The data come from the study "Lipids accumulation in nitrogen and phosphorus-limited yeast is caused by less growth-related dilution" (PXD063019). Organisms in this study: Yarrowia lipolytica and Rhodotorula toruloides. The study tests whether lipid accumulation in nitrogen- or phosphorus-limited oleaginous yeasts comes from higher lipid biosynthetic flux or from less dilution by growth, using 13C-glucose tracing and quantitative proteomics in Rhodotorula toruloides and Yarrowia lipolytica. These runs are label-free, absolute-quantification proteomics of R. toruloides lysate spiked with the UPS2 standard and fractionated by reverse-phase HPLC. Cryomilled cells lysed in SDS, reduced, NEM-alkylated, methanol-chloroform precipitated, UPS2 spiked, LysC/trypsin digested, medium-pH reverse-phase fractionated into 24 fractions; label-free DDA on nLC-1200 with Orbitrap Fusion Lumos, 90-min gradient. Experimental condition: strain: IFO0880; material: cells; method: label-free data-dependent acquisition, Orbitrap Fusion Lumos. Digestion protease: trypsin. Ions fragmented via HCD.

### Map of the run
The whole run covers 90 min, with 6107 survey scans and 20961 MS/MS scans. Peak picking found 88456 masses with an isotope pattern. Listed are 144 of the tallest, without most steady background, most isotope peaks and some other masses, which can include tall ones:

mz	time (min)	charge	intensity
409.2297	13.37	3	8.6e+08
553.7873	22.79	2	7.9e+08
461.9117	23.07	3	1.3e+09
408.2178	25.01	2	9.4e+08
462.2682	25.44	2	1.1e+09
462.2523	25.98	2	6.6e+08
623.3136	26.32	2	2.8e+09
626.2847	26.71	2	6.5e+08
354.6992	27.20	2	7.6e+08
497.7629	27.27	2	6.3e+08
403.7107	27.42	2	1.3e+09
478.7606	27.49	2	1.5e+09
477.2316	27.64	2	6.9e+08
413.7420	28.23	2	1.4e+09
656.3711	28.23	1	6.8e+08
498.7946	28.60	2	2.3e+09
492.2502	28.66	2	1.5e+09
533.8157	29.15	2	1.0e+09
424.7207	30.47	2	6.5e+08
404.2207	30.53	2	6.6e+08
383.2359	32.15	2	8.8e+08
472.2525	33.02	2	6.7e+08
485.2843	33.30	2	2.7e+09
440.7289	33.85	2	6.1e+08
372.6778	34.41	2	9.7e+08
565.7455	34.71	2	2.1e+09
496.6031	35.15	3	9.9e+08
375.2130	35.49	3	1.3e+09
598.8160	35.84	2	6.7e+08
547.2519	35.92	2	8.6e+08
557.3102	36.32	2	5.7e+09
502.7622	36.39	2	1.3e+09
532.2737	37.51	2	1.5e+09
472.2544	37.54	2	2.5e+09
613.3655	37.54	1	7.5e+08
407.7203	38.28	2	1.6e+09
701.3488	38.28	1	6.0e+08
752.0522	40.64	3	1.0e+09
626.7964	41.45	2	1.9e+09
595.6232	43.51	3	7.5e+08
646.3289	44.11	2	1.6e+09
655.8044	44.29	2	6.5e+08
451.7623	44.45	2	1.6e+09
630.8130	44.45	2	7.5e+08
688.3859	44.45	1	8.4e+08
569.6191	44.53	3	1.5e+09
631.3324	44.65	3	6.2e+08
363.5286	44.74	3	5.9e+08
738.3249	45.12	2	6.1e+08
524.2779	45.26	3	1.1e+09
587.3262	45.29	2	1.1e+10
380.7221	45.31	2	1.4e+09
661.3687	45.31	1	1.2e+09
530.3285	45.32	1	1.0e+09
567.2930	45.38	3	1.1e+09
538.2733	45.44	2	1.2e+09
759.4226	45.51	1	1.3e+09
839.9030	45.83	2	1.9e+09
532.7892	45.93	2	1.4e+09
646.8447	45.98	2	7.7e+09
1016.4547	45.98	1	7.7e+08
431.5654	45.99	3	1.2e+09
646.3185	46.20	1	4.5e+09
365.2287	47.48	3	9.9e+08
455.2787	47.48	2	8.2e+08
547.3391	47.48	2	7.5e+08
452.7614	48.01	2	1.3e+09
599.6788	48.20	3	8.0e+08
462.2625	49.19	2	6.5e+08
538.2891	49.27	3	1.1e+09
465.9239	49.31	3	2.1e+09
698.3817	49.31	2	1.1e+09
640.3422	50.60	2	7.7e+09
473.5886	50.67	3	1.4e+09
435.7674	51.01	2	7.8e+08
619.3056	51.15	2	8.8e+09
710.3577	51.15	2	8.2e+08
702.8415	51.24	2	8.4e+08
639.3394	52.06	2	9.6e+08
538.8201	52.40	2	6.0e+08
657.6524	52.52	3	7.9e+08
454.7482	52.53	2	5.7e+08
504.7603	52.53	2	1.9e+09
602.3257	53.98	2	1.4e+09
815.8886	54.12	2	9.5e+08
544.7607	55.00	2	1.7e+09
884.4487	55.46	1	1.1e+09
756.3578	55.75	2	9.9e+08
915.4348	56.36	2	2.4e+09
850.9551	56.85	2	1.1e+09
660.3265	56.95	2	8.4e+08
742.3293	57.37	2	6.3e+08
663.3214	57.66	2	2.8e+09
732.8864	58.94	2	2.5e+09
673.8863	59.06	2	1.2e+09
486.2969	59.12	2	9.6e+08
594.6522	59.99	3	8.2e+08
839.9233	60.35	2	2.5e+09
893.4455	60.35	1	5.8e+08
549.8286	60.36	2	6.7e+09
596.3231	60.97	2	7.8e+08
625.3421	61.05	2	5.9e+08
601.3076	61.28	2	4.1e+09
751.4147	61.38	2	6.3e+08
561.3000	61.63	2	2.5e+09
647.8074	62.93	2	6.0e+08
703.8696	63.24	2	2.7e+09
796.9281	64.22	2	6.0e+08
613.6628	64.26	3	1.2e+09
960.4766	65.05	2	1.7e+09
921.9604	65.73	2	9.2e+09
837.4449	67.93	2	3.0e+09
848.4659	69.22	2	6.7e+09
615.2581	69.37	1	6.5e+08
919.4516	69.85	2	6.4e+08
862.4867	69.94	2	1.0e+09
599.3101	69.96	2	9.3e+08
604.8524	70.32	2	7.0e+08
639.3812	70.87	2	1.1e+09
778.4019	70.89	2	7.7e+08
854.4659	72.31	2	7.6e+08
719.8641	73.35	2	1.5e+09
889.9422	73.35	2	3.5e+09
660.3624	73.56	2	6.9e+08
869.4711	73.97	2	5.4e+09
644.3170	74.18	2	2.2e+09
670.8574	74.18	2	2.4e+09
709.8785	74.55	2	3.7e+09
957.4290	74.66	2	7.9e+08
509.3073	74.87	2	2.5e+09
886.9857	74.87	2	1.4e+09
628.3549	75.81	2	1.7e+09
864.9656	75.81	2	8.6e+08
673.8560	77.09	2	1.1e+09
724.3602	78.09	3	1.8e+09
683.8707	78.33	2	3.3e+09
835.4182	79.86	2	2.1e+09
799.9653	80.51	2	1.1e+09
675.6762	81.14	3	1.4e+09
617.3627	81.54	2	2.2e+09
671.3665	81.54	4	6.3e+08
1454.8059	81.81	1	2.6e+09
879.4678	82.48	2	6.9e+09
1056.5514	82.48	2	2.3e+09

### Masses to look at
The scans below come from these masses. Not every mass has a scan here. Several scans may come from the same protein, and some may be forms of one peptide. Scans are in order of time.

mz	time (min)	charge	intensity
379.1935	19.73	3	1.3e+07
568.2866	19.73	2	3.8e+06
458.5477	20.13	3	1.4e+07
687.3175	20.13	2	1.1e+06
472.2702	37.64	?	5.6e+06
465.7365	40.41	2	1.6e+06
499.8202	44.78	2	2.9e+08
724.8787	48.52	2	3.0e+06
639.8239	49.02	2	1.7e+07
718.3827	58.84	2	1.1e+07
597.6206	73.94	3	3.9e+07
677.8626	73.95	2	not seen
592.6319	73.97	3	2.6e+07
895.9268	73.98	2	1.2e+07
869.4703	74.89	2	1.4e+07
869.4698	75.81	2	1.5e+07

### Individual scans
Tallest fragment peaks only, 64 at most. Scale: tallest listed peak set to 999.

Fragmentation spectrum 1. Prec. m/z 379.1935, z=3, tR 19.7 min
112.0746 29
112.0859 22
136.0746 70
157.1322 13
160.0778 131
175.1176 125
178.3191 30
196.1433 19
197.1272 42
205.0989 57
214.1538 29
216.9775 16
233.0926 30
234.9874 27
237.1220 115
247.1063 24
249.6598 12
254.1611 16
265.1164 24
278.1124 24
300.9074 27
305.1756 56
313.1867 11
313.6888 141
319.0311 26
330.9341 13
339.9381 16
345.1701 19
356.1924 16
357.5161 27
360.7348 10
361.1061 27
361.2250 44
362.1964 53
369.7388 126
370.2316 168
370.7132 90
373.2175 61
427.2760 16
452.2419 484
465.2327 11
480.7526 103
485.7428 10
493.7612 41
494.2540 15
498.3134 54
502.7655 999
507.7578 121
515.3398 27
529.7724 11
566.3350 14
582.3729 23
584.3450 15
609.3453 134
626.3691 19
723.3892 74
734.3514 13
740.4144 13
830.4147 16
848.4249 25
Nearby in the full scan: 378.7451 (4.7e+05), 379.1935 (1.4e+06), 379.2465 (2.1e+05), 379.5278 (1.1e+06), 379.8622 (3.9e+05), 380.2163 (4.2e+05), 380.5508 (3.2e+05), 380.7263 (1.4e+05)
Leading candidate: MTYNPRPTR
Match confidence: 0.99
Peak assignments: imm(R-NH3) = 112.0859, imm(Y) = 136.0746, y1 = 175.1176, a2 = 205.0989, b2 = 233.0926, int(TY-CO) = 237.1220, int(TY-H2O) = 247.1063, int(PR) = 254.1611, int(TY) = 265.1164, int(YN) = 278.1124, y5-NH3(2+) = 305.1756, y5(2+) = 313.6888, y3-NH3 = 356.1924, y6-NH3(2+) = 362.1964, y6(2+) = 370.7132, y3 = 373.2175, y7(2+) = 452.2419, y8-H2O(2+) = 493.7612, y8-NH3(2+) = 494.2540, y8(2+) = 502.7655, y5-NH3 = 609.3453, y5 = 626.3691, y6-NH3 = 723.3892, y6 = 740.4144

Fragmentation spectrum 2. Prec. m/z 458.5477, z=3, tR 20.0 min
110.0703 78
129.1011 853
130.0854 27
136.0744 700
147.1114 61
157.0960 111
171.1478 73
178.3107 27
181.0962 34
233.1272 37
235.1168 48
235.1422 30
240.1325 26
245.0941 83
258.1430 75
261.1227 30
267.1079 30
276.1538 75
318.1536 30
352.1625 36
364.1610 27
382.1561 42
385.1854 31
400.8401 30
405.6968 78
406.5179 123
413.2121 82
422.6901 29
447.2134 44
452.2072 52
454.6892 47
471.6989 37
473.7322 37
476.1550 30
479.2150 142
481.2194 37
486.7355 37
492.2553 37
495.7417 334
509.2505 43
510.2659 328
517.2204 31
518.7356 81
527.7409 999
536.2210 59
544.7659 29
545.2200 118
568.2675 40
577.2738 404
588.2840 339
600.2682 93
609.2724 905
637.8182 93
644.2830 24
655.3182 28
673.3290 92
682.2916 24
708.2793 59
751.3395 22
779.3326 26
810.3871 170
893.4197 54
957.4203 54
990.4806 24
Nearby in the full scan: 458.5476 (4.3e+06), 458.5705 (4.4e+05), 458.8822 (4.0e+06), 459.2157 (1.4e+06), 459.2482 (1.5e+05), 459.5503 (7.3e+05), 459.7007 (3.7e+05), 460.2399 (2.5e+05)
Leading candidate: GVYPM[+15.9949]HYPHEK
Match confidence: 0.99
Peak assignments: imm(H) = 110.0703, a2 = 129.1011, y1-NH3 = 130.0854, imm(Y) = 136.0744, y1 = 147.1114, b2 = 157.0960, int(YP-CO) = 233.1272, int(PH) = 235.1168, int(PM[+15.9949]) = 245.0941, y2-H2O = 258.1430, int(YP) = 261.1227, int(HE) = 267.1079, y2 = 276.1538, y8(3+) = 352.1625, int(PHE) = 364.1610, int(PM[+15.9949]H) = 382.1561, y6(2+) = 405.6968, y9(3+) = 406.5179, y3 = 413.2121, y7-CH4SO(2+) = 447.2134, y7(2+) = 479.2150, b8(2+) = 481.2194, y4-H2O = 492.2553, y8-CH4SO(2+) = 495.7417, y4 = 510.2659, y8-H2O(2+) = 518.7356, y8(2+) = 527.7409, int(YPM[+15.9949]H) = 545.2200, y9-CH4SO(2+) = 577.2738, y9-H2O(2+) = 600.2682, y9(2+) = 609.2724, y5-H2O = 655.3182, y5 = 673.3290, int(PM[+15.9949]HYPH) = 779.3326, y6 = 810.3871, y7-CH4SO = 893.4197, y7 = 957.4203, y8-CH4SO = 990.4806

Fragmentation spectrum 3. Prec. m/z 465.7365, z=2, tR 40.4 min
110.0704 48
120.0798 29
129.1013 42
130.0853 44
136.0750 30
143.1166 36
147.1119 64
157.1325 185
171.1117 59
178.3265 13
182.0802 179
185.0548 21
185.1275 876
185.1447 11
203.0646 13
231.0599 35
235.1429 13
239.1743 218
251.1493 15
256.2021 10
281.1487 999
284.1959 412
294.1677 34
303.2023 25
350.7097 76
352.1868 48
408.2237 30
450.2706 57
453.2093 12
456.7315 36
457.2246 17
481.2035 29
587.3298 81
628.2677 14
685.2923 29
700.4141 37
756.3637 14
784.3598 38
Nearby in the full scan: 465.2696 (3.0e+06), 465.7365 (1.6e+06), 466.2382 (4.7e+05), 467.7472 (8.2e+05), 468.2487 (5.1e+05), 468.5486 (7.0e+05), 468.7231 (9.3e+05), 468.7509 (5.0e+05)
Leading candidate: DDLHFGVK
Match confidence: 0.99
Peak assignments: imm(H) = 110.0704, imm(F) = 120.0798, y1-H2O = 129.1013, y1-NH3 = 130.0853, y1 = 147.1119, a2 = 203.0646, b2 = 231.0599, y5(2+) = 294.1677, y3 = 303.2023, y6(2+) = 350.7097, y7(2+) = 408.2237, y4 = 450.2706, a4 = 453.2093, precursor-H2O(2+) = 456.7315, precursor-NH3(2+) = 457.2246, b4 = 481.2035, y5 = 587.3298, b5 = 628.2677, b6 = 685.2923, y6 = 700.4141, a7 = 756.3637, b7 = 784.3598

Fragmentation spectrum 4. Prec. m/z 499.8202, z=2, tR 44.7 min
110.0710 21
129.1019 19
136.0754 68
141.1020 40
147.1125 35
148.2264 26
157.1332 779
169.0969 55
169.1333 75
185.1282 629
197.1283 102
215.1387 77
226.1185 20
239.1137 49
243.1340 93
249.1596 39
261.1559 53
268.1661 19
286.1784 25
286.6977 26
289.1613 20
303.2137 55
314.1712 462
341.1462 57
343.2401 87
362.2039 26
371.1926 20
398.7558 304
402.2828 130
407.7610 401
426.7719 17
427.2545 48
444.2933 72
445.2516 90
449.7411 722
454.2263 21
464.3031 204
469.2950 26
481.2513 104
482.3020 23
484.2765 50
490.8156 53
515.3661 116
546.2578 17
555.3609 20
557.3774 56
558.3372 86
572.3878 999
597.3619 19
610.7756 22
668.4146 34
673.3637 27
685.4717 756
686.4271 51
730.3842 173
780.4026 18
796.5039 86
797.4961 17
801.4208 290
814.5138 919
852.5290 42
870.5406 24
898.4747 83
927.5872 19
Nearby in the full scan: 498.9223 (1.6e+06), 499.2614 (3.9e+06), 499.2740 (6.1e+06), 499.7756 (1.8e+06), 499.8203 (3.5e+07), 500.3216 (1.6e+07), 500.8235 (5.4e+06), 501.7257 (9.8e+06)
Leading candidate: ALELGIVRK
Match confidence: 0.99
Peak assignments: y1-H2O = 129.1019, y1 = 147.1125, a2 = 157.1332, b2 = 185.1282, int(LE-CO) = 215.1387, int(LE) = 243.1340, a3 = 286.1784, y5(2+) = 286.6977, y2 = 303.2137, b3 = 314.1712, y6(2+) = 343.2401, y7-H2O(2+) = 398.7558, y3 = 402.2828, y7(2+) = 407.7610, b8(2+) = 426.7719, b4 = 427.2545, y8(2+) = 464.3031, b5 = 484.2765, precursor-H2O(2+) = 490.8156, y4 = 515.3661, y5-NH3 = 555.3609, y5 = 572.3878, b6 = 597.3619, y6 = 685.4717, y7-H2O = 796.5039, y7 = 814.5138, b8 = 852.5290

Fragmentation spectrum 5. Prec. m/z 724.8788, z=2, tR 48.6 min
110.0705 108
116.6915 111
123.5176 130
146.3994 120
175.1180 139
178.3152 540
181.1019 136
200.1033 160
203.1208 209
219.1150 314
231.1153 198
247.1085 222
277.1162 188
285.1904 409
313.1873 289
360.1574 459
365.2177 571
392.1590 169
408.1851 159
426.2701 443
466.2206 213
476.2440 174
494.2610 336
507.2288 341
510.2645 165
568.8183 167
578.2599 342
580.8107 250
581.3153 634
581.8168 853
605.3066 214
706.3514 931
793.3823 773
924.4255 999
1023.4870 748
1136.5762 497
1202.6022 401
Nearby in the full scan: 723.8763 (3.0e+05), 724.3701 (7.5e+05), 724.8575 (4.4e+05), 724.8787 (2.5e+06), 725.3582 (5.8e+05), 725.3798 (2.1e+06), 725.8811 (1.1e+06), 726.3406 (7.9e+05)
Leading candidate: AGAILVMSTSGNTAR
Match confidence: 0.99
Peak assignments: y1 = 175.1180, b3 = 200.1033, a4 = 285.1904, b4 = 313.1873, b5 = 426.2701, y6 = 605.3066, y7 = 706.3514, y8 = 793.3823, y9 = 924.4255, y10 = 1023.4870, y11 = 1136.5762

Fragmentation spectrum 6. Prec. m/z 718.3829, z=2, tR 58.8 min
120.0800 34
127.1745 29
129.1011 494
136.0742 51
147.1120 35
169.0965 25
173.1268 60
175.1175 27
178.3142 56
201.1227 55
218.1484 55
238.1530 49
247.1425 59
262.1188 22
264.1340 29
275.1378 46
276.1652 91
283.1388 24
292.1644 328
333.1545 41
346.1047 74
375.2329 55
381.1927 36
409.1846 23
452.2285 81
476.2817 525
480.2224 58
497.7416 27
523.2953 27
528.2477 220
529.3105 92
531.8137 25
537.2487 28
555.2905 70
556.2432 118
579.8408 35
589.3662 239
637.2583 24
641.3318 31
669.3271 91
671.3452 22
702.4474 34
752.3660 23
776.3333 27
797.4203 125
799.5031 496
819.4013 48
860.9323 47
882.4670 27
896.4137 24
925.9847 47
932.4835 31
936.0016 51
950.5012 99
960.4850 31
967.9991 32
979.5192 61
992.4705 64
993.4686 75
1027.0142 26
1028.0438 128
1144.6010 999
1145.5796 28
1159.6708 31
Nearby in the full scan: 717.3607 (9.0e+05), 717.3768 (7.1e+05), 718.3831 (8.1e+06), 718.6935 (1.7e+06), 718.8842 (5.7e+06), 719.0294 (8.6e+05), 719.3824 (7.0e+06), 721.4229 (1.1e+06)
Leading candidate: YKPPC[+47.9847]PIITVTR
Match confidence: 0.90
Peak assignments: imm(Y) = 136.0742, int(TV-CO) = 173.1268, y1 = 175.1175, int(TV) = 201.1227, b2-NH3 = 275.1378, y2 = 276.1652, b2 = 292.1644, int(PPC[+47.9847]) = 346.1047, y3 = 375.2329, y4 = 476.2817, int(PPC[+47.9847]PI) = 556.2432, y5 = 589.3662, b5 = 637.2583, int(PPC[+47.9847]PII) = 669.3271, y6 = 702.4474, y7 = 799.5031, y8-H2O = 932.4835, y8 = 950.5012, b8 = 960.4850, y10 = 1144.6010

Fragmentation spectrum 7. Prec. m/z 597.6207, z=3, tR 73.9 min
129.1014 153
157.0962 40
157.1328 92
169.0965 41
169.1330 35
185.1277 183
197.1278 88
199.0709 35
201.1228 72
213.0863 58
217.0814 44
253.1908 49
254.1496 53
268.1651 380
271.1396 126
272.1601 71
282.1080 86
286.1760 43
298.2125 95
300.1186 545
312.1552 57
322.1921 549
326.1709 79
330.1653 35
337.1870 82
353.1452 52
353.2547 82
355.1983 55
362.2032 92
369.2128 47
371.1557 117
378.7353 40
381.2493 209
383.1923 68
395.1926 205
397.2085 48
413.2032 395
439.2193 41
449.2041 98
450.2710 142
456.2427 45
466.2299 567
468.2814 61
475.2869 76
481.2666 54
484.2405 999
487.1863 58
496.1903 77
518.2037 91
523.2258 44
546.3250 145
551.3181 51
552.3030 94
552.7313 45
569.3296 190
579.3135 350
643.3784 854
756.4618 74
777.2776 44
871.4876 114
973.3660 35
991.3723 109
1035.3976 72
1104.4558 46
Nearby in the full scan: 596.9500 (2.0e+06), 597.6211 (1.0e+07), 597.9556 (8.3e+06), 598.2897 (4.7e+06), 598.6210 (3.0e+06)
Leading candidate: GVNLPGTEVDLPALSQK with an iron(III) ion in place of three protons (+52.911 Da); the site is not settled
Match confidence: 0.90
Peak assignments: a2 = 129.1014, b2 = 157.0962, int(ALS-H2O) = 254.1496, int(LPG) = 268.1651, b3 = 271.1396, int(ALS) = 272.1601, y6(2+) = 322.1921, int(DLP) = 326.1709, y3 = 362.2032, int(LPGT) = 369.2128, y7(2+) = 378.7353, int(DLPA) = 397.2085, y4 = 475.2869, y5 = 546.3250, y6 = 643.3784, y7 = 756.4618, y8 = 871.4876, b10 = 1035.3976

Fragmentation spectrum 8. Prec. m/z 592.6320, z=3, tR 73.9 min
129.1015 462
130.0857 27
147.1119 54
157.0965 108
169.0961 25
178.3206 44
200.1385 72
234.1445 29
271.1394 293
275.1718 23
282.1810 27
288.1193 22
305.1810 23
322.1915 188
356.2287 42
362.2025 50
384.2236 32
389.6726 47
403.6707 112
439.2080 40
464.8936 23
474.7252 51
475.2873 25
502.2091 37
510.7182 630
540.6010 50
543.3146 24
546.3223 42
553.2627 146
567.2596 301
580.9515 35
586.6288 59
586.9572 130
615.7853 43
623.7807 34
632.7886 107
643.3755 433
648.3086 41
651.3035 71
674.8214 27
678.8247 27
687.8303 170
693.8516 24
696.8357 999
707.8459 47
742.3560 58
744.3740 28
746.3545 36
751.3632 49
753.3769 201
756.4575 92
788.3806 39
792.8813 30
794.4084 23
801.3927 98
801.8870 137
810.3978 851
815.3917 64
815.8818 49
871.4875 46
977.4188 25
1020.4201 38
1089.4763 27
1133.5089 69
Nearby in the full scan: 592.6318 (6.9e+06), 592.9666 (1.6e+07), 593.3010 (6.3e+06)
Against scan 7, this peptide measures about 14.97 Da lighter. Recurring here: that scan's b3, y3, y4, y5, y6, y6(2+), y7 and y8. Moved by the same mass: scan 7's b10 to 1020.4201.
Leading candidate: GVNLPGTEVDLPALSQK and a calcium ion in place of two protons (+37.947 Da), position not fixed by the fragments
Match confidence: 0.90
Peak assignments: a2 = 129.1015, y1-NH3 = 130.0857, y1 = 147.1119, b2 = 157.0965, int(PA) = 169.0961, b3 = 271.1394, y2 = 275.1718, int(LPA) = 282.1810, y6(2+) = 322.1915, a4 = 356.2287, y3 = 362.2025, b4 = 384.2236, y4 = 475.2873, y15(3+) = 540.6010, y5 = 546.3223, precursor-H2O(3+) = 586.6288, precursor-NH3(3+) = 586.9572, y6 = 643.3755, y12(2+) = 648.3086, y13-H2O(2+) = 687.8303, y13(2+) = 696.8357, y14-H2O(2+) = 744.3740, y14(2+) = 753.3769, y7 = 756.4575, y15-H2O(2+) = 801.3927, y15-NH3(2+) = 801.8870, y15(2+) = 810.3978, y8 = 871.4875, b10 = 1020.4201, b11 = 1133.5089

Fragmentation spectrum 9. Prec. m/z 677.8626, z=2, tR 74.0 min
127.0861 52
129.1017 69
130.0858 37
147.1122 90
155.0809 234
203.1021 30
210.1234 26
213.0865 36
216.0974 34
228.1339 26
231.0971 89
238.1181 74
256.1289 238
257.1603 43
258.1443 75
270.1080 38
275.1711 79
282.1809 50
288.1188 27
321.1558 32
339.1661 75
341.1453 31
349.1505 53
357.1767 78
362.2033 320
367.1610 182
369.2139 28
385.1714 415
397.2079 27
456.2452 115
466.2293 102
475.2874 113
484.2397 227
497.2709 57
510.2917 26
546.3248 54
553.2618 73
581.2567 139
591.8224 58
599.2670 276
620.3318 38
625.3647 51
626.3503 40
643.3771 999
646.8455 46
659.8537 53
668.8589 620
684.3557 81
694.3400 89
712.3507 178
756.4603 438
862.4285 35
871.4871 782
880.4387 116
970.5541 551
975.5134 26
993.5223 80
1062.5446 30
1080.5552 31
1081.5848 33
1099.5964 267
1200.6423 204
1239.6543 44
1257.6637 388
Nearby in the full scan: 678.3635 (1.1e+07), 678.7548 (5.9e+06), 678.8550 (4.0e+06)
Against scan 8, this peptide measures about 421.16 Da lighter. Recurring here: that scan's y1, y2, y3, y4, y5, y6, y7 and y8. Shifted by that mass: that scan's b10 to 599.2670 (b6 here), b11 to 712.3507 (b7 here).
Leading candidate: PGTEVDLPALSQK
Match confidence: 0.99
Peak assignments: a2 = 127.0861, y1-H2O = 129.1017, y1-NH3 = 130.0858, y1 = 147.1122, b2 = 155.0809, int(TE-CO) = 203.1021, int(TE-H2O) = 213.0865, int(SQ) = 216.0974, a3 = 228.1339, int(TE) = 231.0971, b3-H2O = 238.1181, b3 = 256.1289, y2-H2O = 257.1603, y2-NH3 = 258.1443, int(GTE-H2O) = 270.1080, y2 = 275.1711, int(LPA) = 282.1809, int(GTE) = 288.1188, a4 = 357.1767, y3 = 362.2033, b4-H2O = 367.1610, int(PALS) = 369.2139, b4 = 385.1714, int(DLPA) = 397.2079, a5 = 456.2452, b5-H2O = 466.2293, y4 = 475.2874, b5 = 484.2397, int(PALSQ) = 497.2709, y5 = 546.3248, b6-H2O = 581.2567, y11-H2O(2+) = 591.8224, b6 = 599.2670, y12-H2O(2+) = 620.3318, y6-H2O = 625.3647, y6-NH3 = 626.3503, y6 = 643.3771, precursor-H2O(2+) = 668.8589, a7 = 684.3557, b7-H2O = 694.3400, b7 = 712.3507, y7 = 756.4603, b9-H2O = 862.4285, y8 = 871.4871, b9 = 880.4387, y9 = 970.5541, b10-H2O = 975.5134, b10 = 993.5223, b11-H2O = 1062.5446, b11 = 1080.5552, y10-H2O = 1081.5848, y10 = 1099.5964, y11 = 1200.6423, y12-H2O = 1239.6543, y12 = 1257.6637

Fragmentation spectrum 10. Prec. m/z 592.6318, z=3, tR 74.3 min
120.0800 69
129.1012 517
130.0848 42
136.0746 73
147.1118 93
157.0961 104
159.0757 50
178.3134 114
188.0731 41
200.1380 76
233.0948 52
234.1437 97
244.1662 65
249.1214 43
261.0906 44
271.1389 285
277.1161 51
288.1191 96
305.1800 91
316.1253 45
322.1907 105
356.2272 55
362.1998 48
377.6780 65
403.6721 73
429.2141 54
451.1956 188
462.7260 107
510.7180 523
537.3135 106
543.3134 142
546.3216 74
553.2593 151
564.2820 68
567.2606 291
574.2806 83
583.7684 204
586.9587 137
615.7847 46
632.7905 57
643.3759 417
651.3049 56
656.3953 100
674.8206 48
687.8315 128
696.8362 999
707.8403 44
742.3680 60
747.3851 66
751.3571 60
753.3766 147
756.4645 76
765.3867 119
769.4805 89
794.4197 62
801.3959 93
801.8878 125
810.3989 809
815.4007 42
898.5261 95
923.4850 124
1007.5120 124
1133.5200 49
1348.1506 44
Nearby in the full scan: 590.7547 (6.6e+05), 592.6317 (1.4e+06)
Same precursor as scan 8 and at about the same time. The peaks in common include scan 8's y3, y5, y6, y6(2+), y7, y13(2+), y14(2+) and y15(2+).
Leading candidate: GVNLPGTEVDLPALSQK plus a calcium ion in place of two protons (+37.947 Da), site not determined
Match confidence: 0.90
Peak assignments: a2 = 129.1012, y1-NH3 = 130.0848, y1 = 147.1118, b2 = 157.0961, int(GT) = 159.0757, b3 = 271.1389, y6(2+) = 322.1907, y3 = 362.1998, y5 = 546.3216, precursor-NH3(3+) = 586.9587, y6 = 643.3759, y13-H2O(2+) = 687.8315, y13(2+) = 696.8362, y14(2+) = 753.3766, y7 = 756.4645, y15-H2O(2+) = 801.3959, y15-NH3(2+) = 801.8878, y15(2+) = 810.3989, b11 = 1133.5200

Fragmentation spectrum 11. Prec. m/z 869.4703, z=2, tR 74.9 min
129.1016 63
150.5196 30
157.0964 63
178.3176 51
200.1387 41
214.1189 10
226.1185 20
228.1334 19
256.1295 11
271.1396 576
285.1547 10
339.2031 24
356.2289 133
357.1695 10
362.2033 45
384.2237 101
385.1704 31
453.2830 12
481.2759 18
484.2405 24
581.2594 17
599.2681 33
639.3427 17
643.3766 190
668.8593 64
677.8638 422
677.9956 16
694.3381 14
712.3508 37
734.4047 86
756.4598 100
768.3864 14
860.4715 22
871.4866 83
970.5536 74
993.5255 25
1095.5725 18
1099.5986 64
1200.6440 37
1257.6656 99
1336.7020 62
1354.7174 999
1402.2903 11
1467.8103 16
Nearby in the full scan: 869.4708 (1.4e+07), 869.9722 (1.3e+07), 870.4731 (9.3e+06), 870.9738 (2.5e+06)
Relative to scan 10, this peptide measures about 37.95 Da lighter. Shared peaks include that scan's b2, b3, y3, y6 and y7. Shifted by that mass, divided by the ion's charge: scan 10's b11 to 1095.5725, y13(2+) to 677.8638, y14(2+) to 734.4047.
Leading candidate: GVNLPGTEVDLPALSQK
Match confidence: 0.99
Peak assignments: a2 = 129.1016, b2 = 157.0964, int(NL-CO) = 200.1387, int(VN) = 214.1189, int(NL) = 228.1334, int(PGT) = 256.1295, b3 = 271.1396, a4 = 356.2289, y3 = 362.2033, b4 = 384.2237, int(PGTE) = 385.1704, a5 = 453.2830, b5 = 481.2759, int(PGTEV) = 484.2405, int(PGTEVD) = 599.2681, b7 = 639.3427, y6 = 643.3766, y13-H2O(2+) = 668.8593, y13(2+) = 677.8638, y14(2+) = 734.4047, y7 = 756.4598, b8 = 768.3864, precursor-H2O(2+) = 860.4715, y8 = 871.4866, y9 = 970.5536, b11 = 1095.5725, y10 = 1099.5986, y11 = 1200.6440, y12 = 1257.6656, y13-H2O = 1336.7020, y13 = 1354.7174, y14 = 1467.8103

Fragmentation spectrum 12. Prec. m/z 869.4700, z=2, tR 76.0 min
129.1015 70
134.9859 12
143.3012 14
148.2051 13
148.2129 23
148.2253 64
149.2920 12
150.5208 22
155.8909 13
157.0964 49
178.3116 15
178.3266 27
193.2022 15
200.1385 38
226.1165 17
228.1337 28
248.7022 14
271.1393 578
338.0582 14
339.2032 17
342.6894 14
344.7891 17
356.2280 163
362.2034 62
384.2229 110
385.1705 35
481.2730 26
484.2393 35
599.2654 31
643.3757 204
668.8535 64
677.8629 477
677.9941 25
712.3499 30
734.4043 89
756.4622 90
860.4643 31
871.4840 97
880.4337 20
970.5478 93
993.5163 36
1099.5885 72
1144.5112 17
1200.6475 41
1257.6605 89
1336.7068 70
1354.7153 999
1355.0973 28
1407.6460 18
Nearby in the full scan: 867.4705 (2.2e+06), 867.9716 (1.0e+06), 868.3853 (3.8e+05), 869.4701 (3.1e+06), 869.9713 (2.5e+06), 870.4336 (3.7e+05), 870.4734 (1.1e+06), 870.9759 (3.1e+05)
The same precursor as scan 11. Shared peaks include that scan's y8, y9, y10, y11, y12, y13, y13(2+) and y14(2+).
Leading candidate: GVNLPGTEVDLPALSQK
Match confidence: 0.99
Peak assignments: a2 = 129.1015, b2 = 157.0964, int(NL-CO) = 200.1385, int(NL) = 228.1337, b3 = 271.1393, a4 = 356.2280, y3 = 362.2034, b4 = 384.2229, int(PGTE) = 385.1705, b5 = 481.2730, int(PGTEV) = 484.2393, int(PGTEVD) = 599.2654, y6 = 643.3757, y13-H2O(2+) = 668.8535, y13(2+) = 677.8629, y14(2+) = 734.4043, y7 = 756.4622, precursor-H2O(2+) = 860.4643, y8 = 871.4840, y9 = 970.5478, y10 = 1099.5885, y11 = 1200.6475, y12 = 1257.6605, y13-H2O = 1336.7068, y13 = 1354.7153

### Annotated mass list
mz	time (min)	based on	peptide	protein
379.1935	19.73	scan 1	MTYNPRPTR	Pyruvate kinase (A0A0K3CAL1)
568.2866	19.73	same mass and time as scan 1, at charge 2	MTYNPRPTR	Pyruvate kinase (A0A0K3CAL1)
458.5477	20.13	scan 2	GVYPM[+15.9949]HYPHEK	Pyruvate kinase (A0A0K3CAL1)
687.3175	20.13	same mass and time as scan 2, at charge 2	GVYPM[+15.9949]HYPHEK	Pyruvate kinase (A0A0K3CAL1)
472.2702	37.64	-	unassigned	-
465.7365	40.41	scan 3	DDLHFGVK	Pyruvate kinase (A0A0K3CAL1)
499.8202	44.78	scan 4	ALELGIVRK	Pyruvate kinase (A0A0K3CAL1)
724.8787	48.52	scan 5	AGAILVMSTSGNTAR	Pyruvate kinase (A0A0K3CAL1)
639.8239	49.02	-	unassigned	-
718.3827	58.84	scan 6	YKPPC[+47.9847]PIITVTR	Pyruvate kinase (A0A0K3CAL1)
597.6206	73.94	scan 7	GVNLPGTEVDLPALSQK and an iron(III) ion in place of three protons (+52.911 Da), position not fixed by the fragments	Pyruvate kinase (A0A0K3CAL1)
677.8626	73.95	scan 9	PGTEVDLPALSQK	Pyruvate kinase (A0A0K3CAL1)
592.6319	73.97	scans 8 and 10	GVNLPGTEVDLPALSQK plus a calcium ion in place of two protons (+37.947 Da), site not determined	Pyruvate kinase (A0A0K3CAL1)
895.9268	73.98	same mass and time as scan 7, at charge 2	GVNLPGTEVDLPALSQK + an iron(III) ion in place of three protons (+52.911 Da) (site open)	Pyruvate kinase (A0A0K3CAL1)
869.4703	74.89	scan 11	GVNLPGTEVDLPALSQK	Pyruvate kinase (A0A0K3CAL1)
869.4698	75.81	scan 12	GVNLPGTEVDLPALSQK	Pyruvate kinase (A0A0K3CAL1)

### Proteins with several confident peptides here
- Scans 1, 2, 3, 4, 5, 6, 7, 8, 9, 10, 11 and 12: 8 peptides of Pyruvate kinase (FGENESH: predicted gene_3.225, A0A0K3CAL1). These scans cover residues 191-207, 210-217, 317-325, 408-422, 427-438, 451-461 and 483-491 of its 529 residues.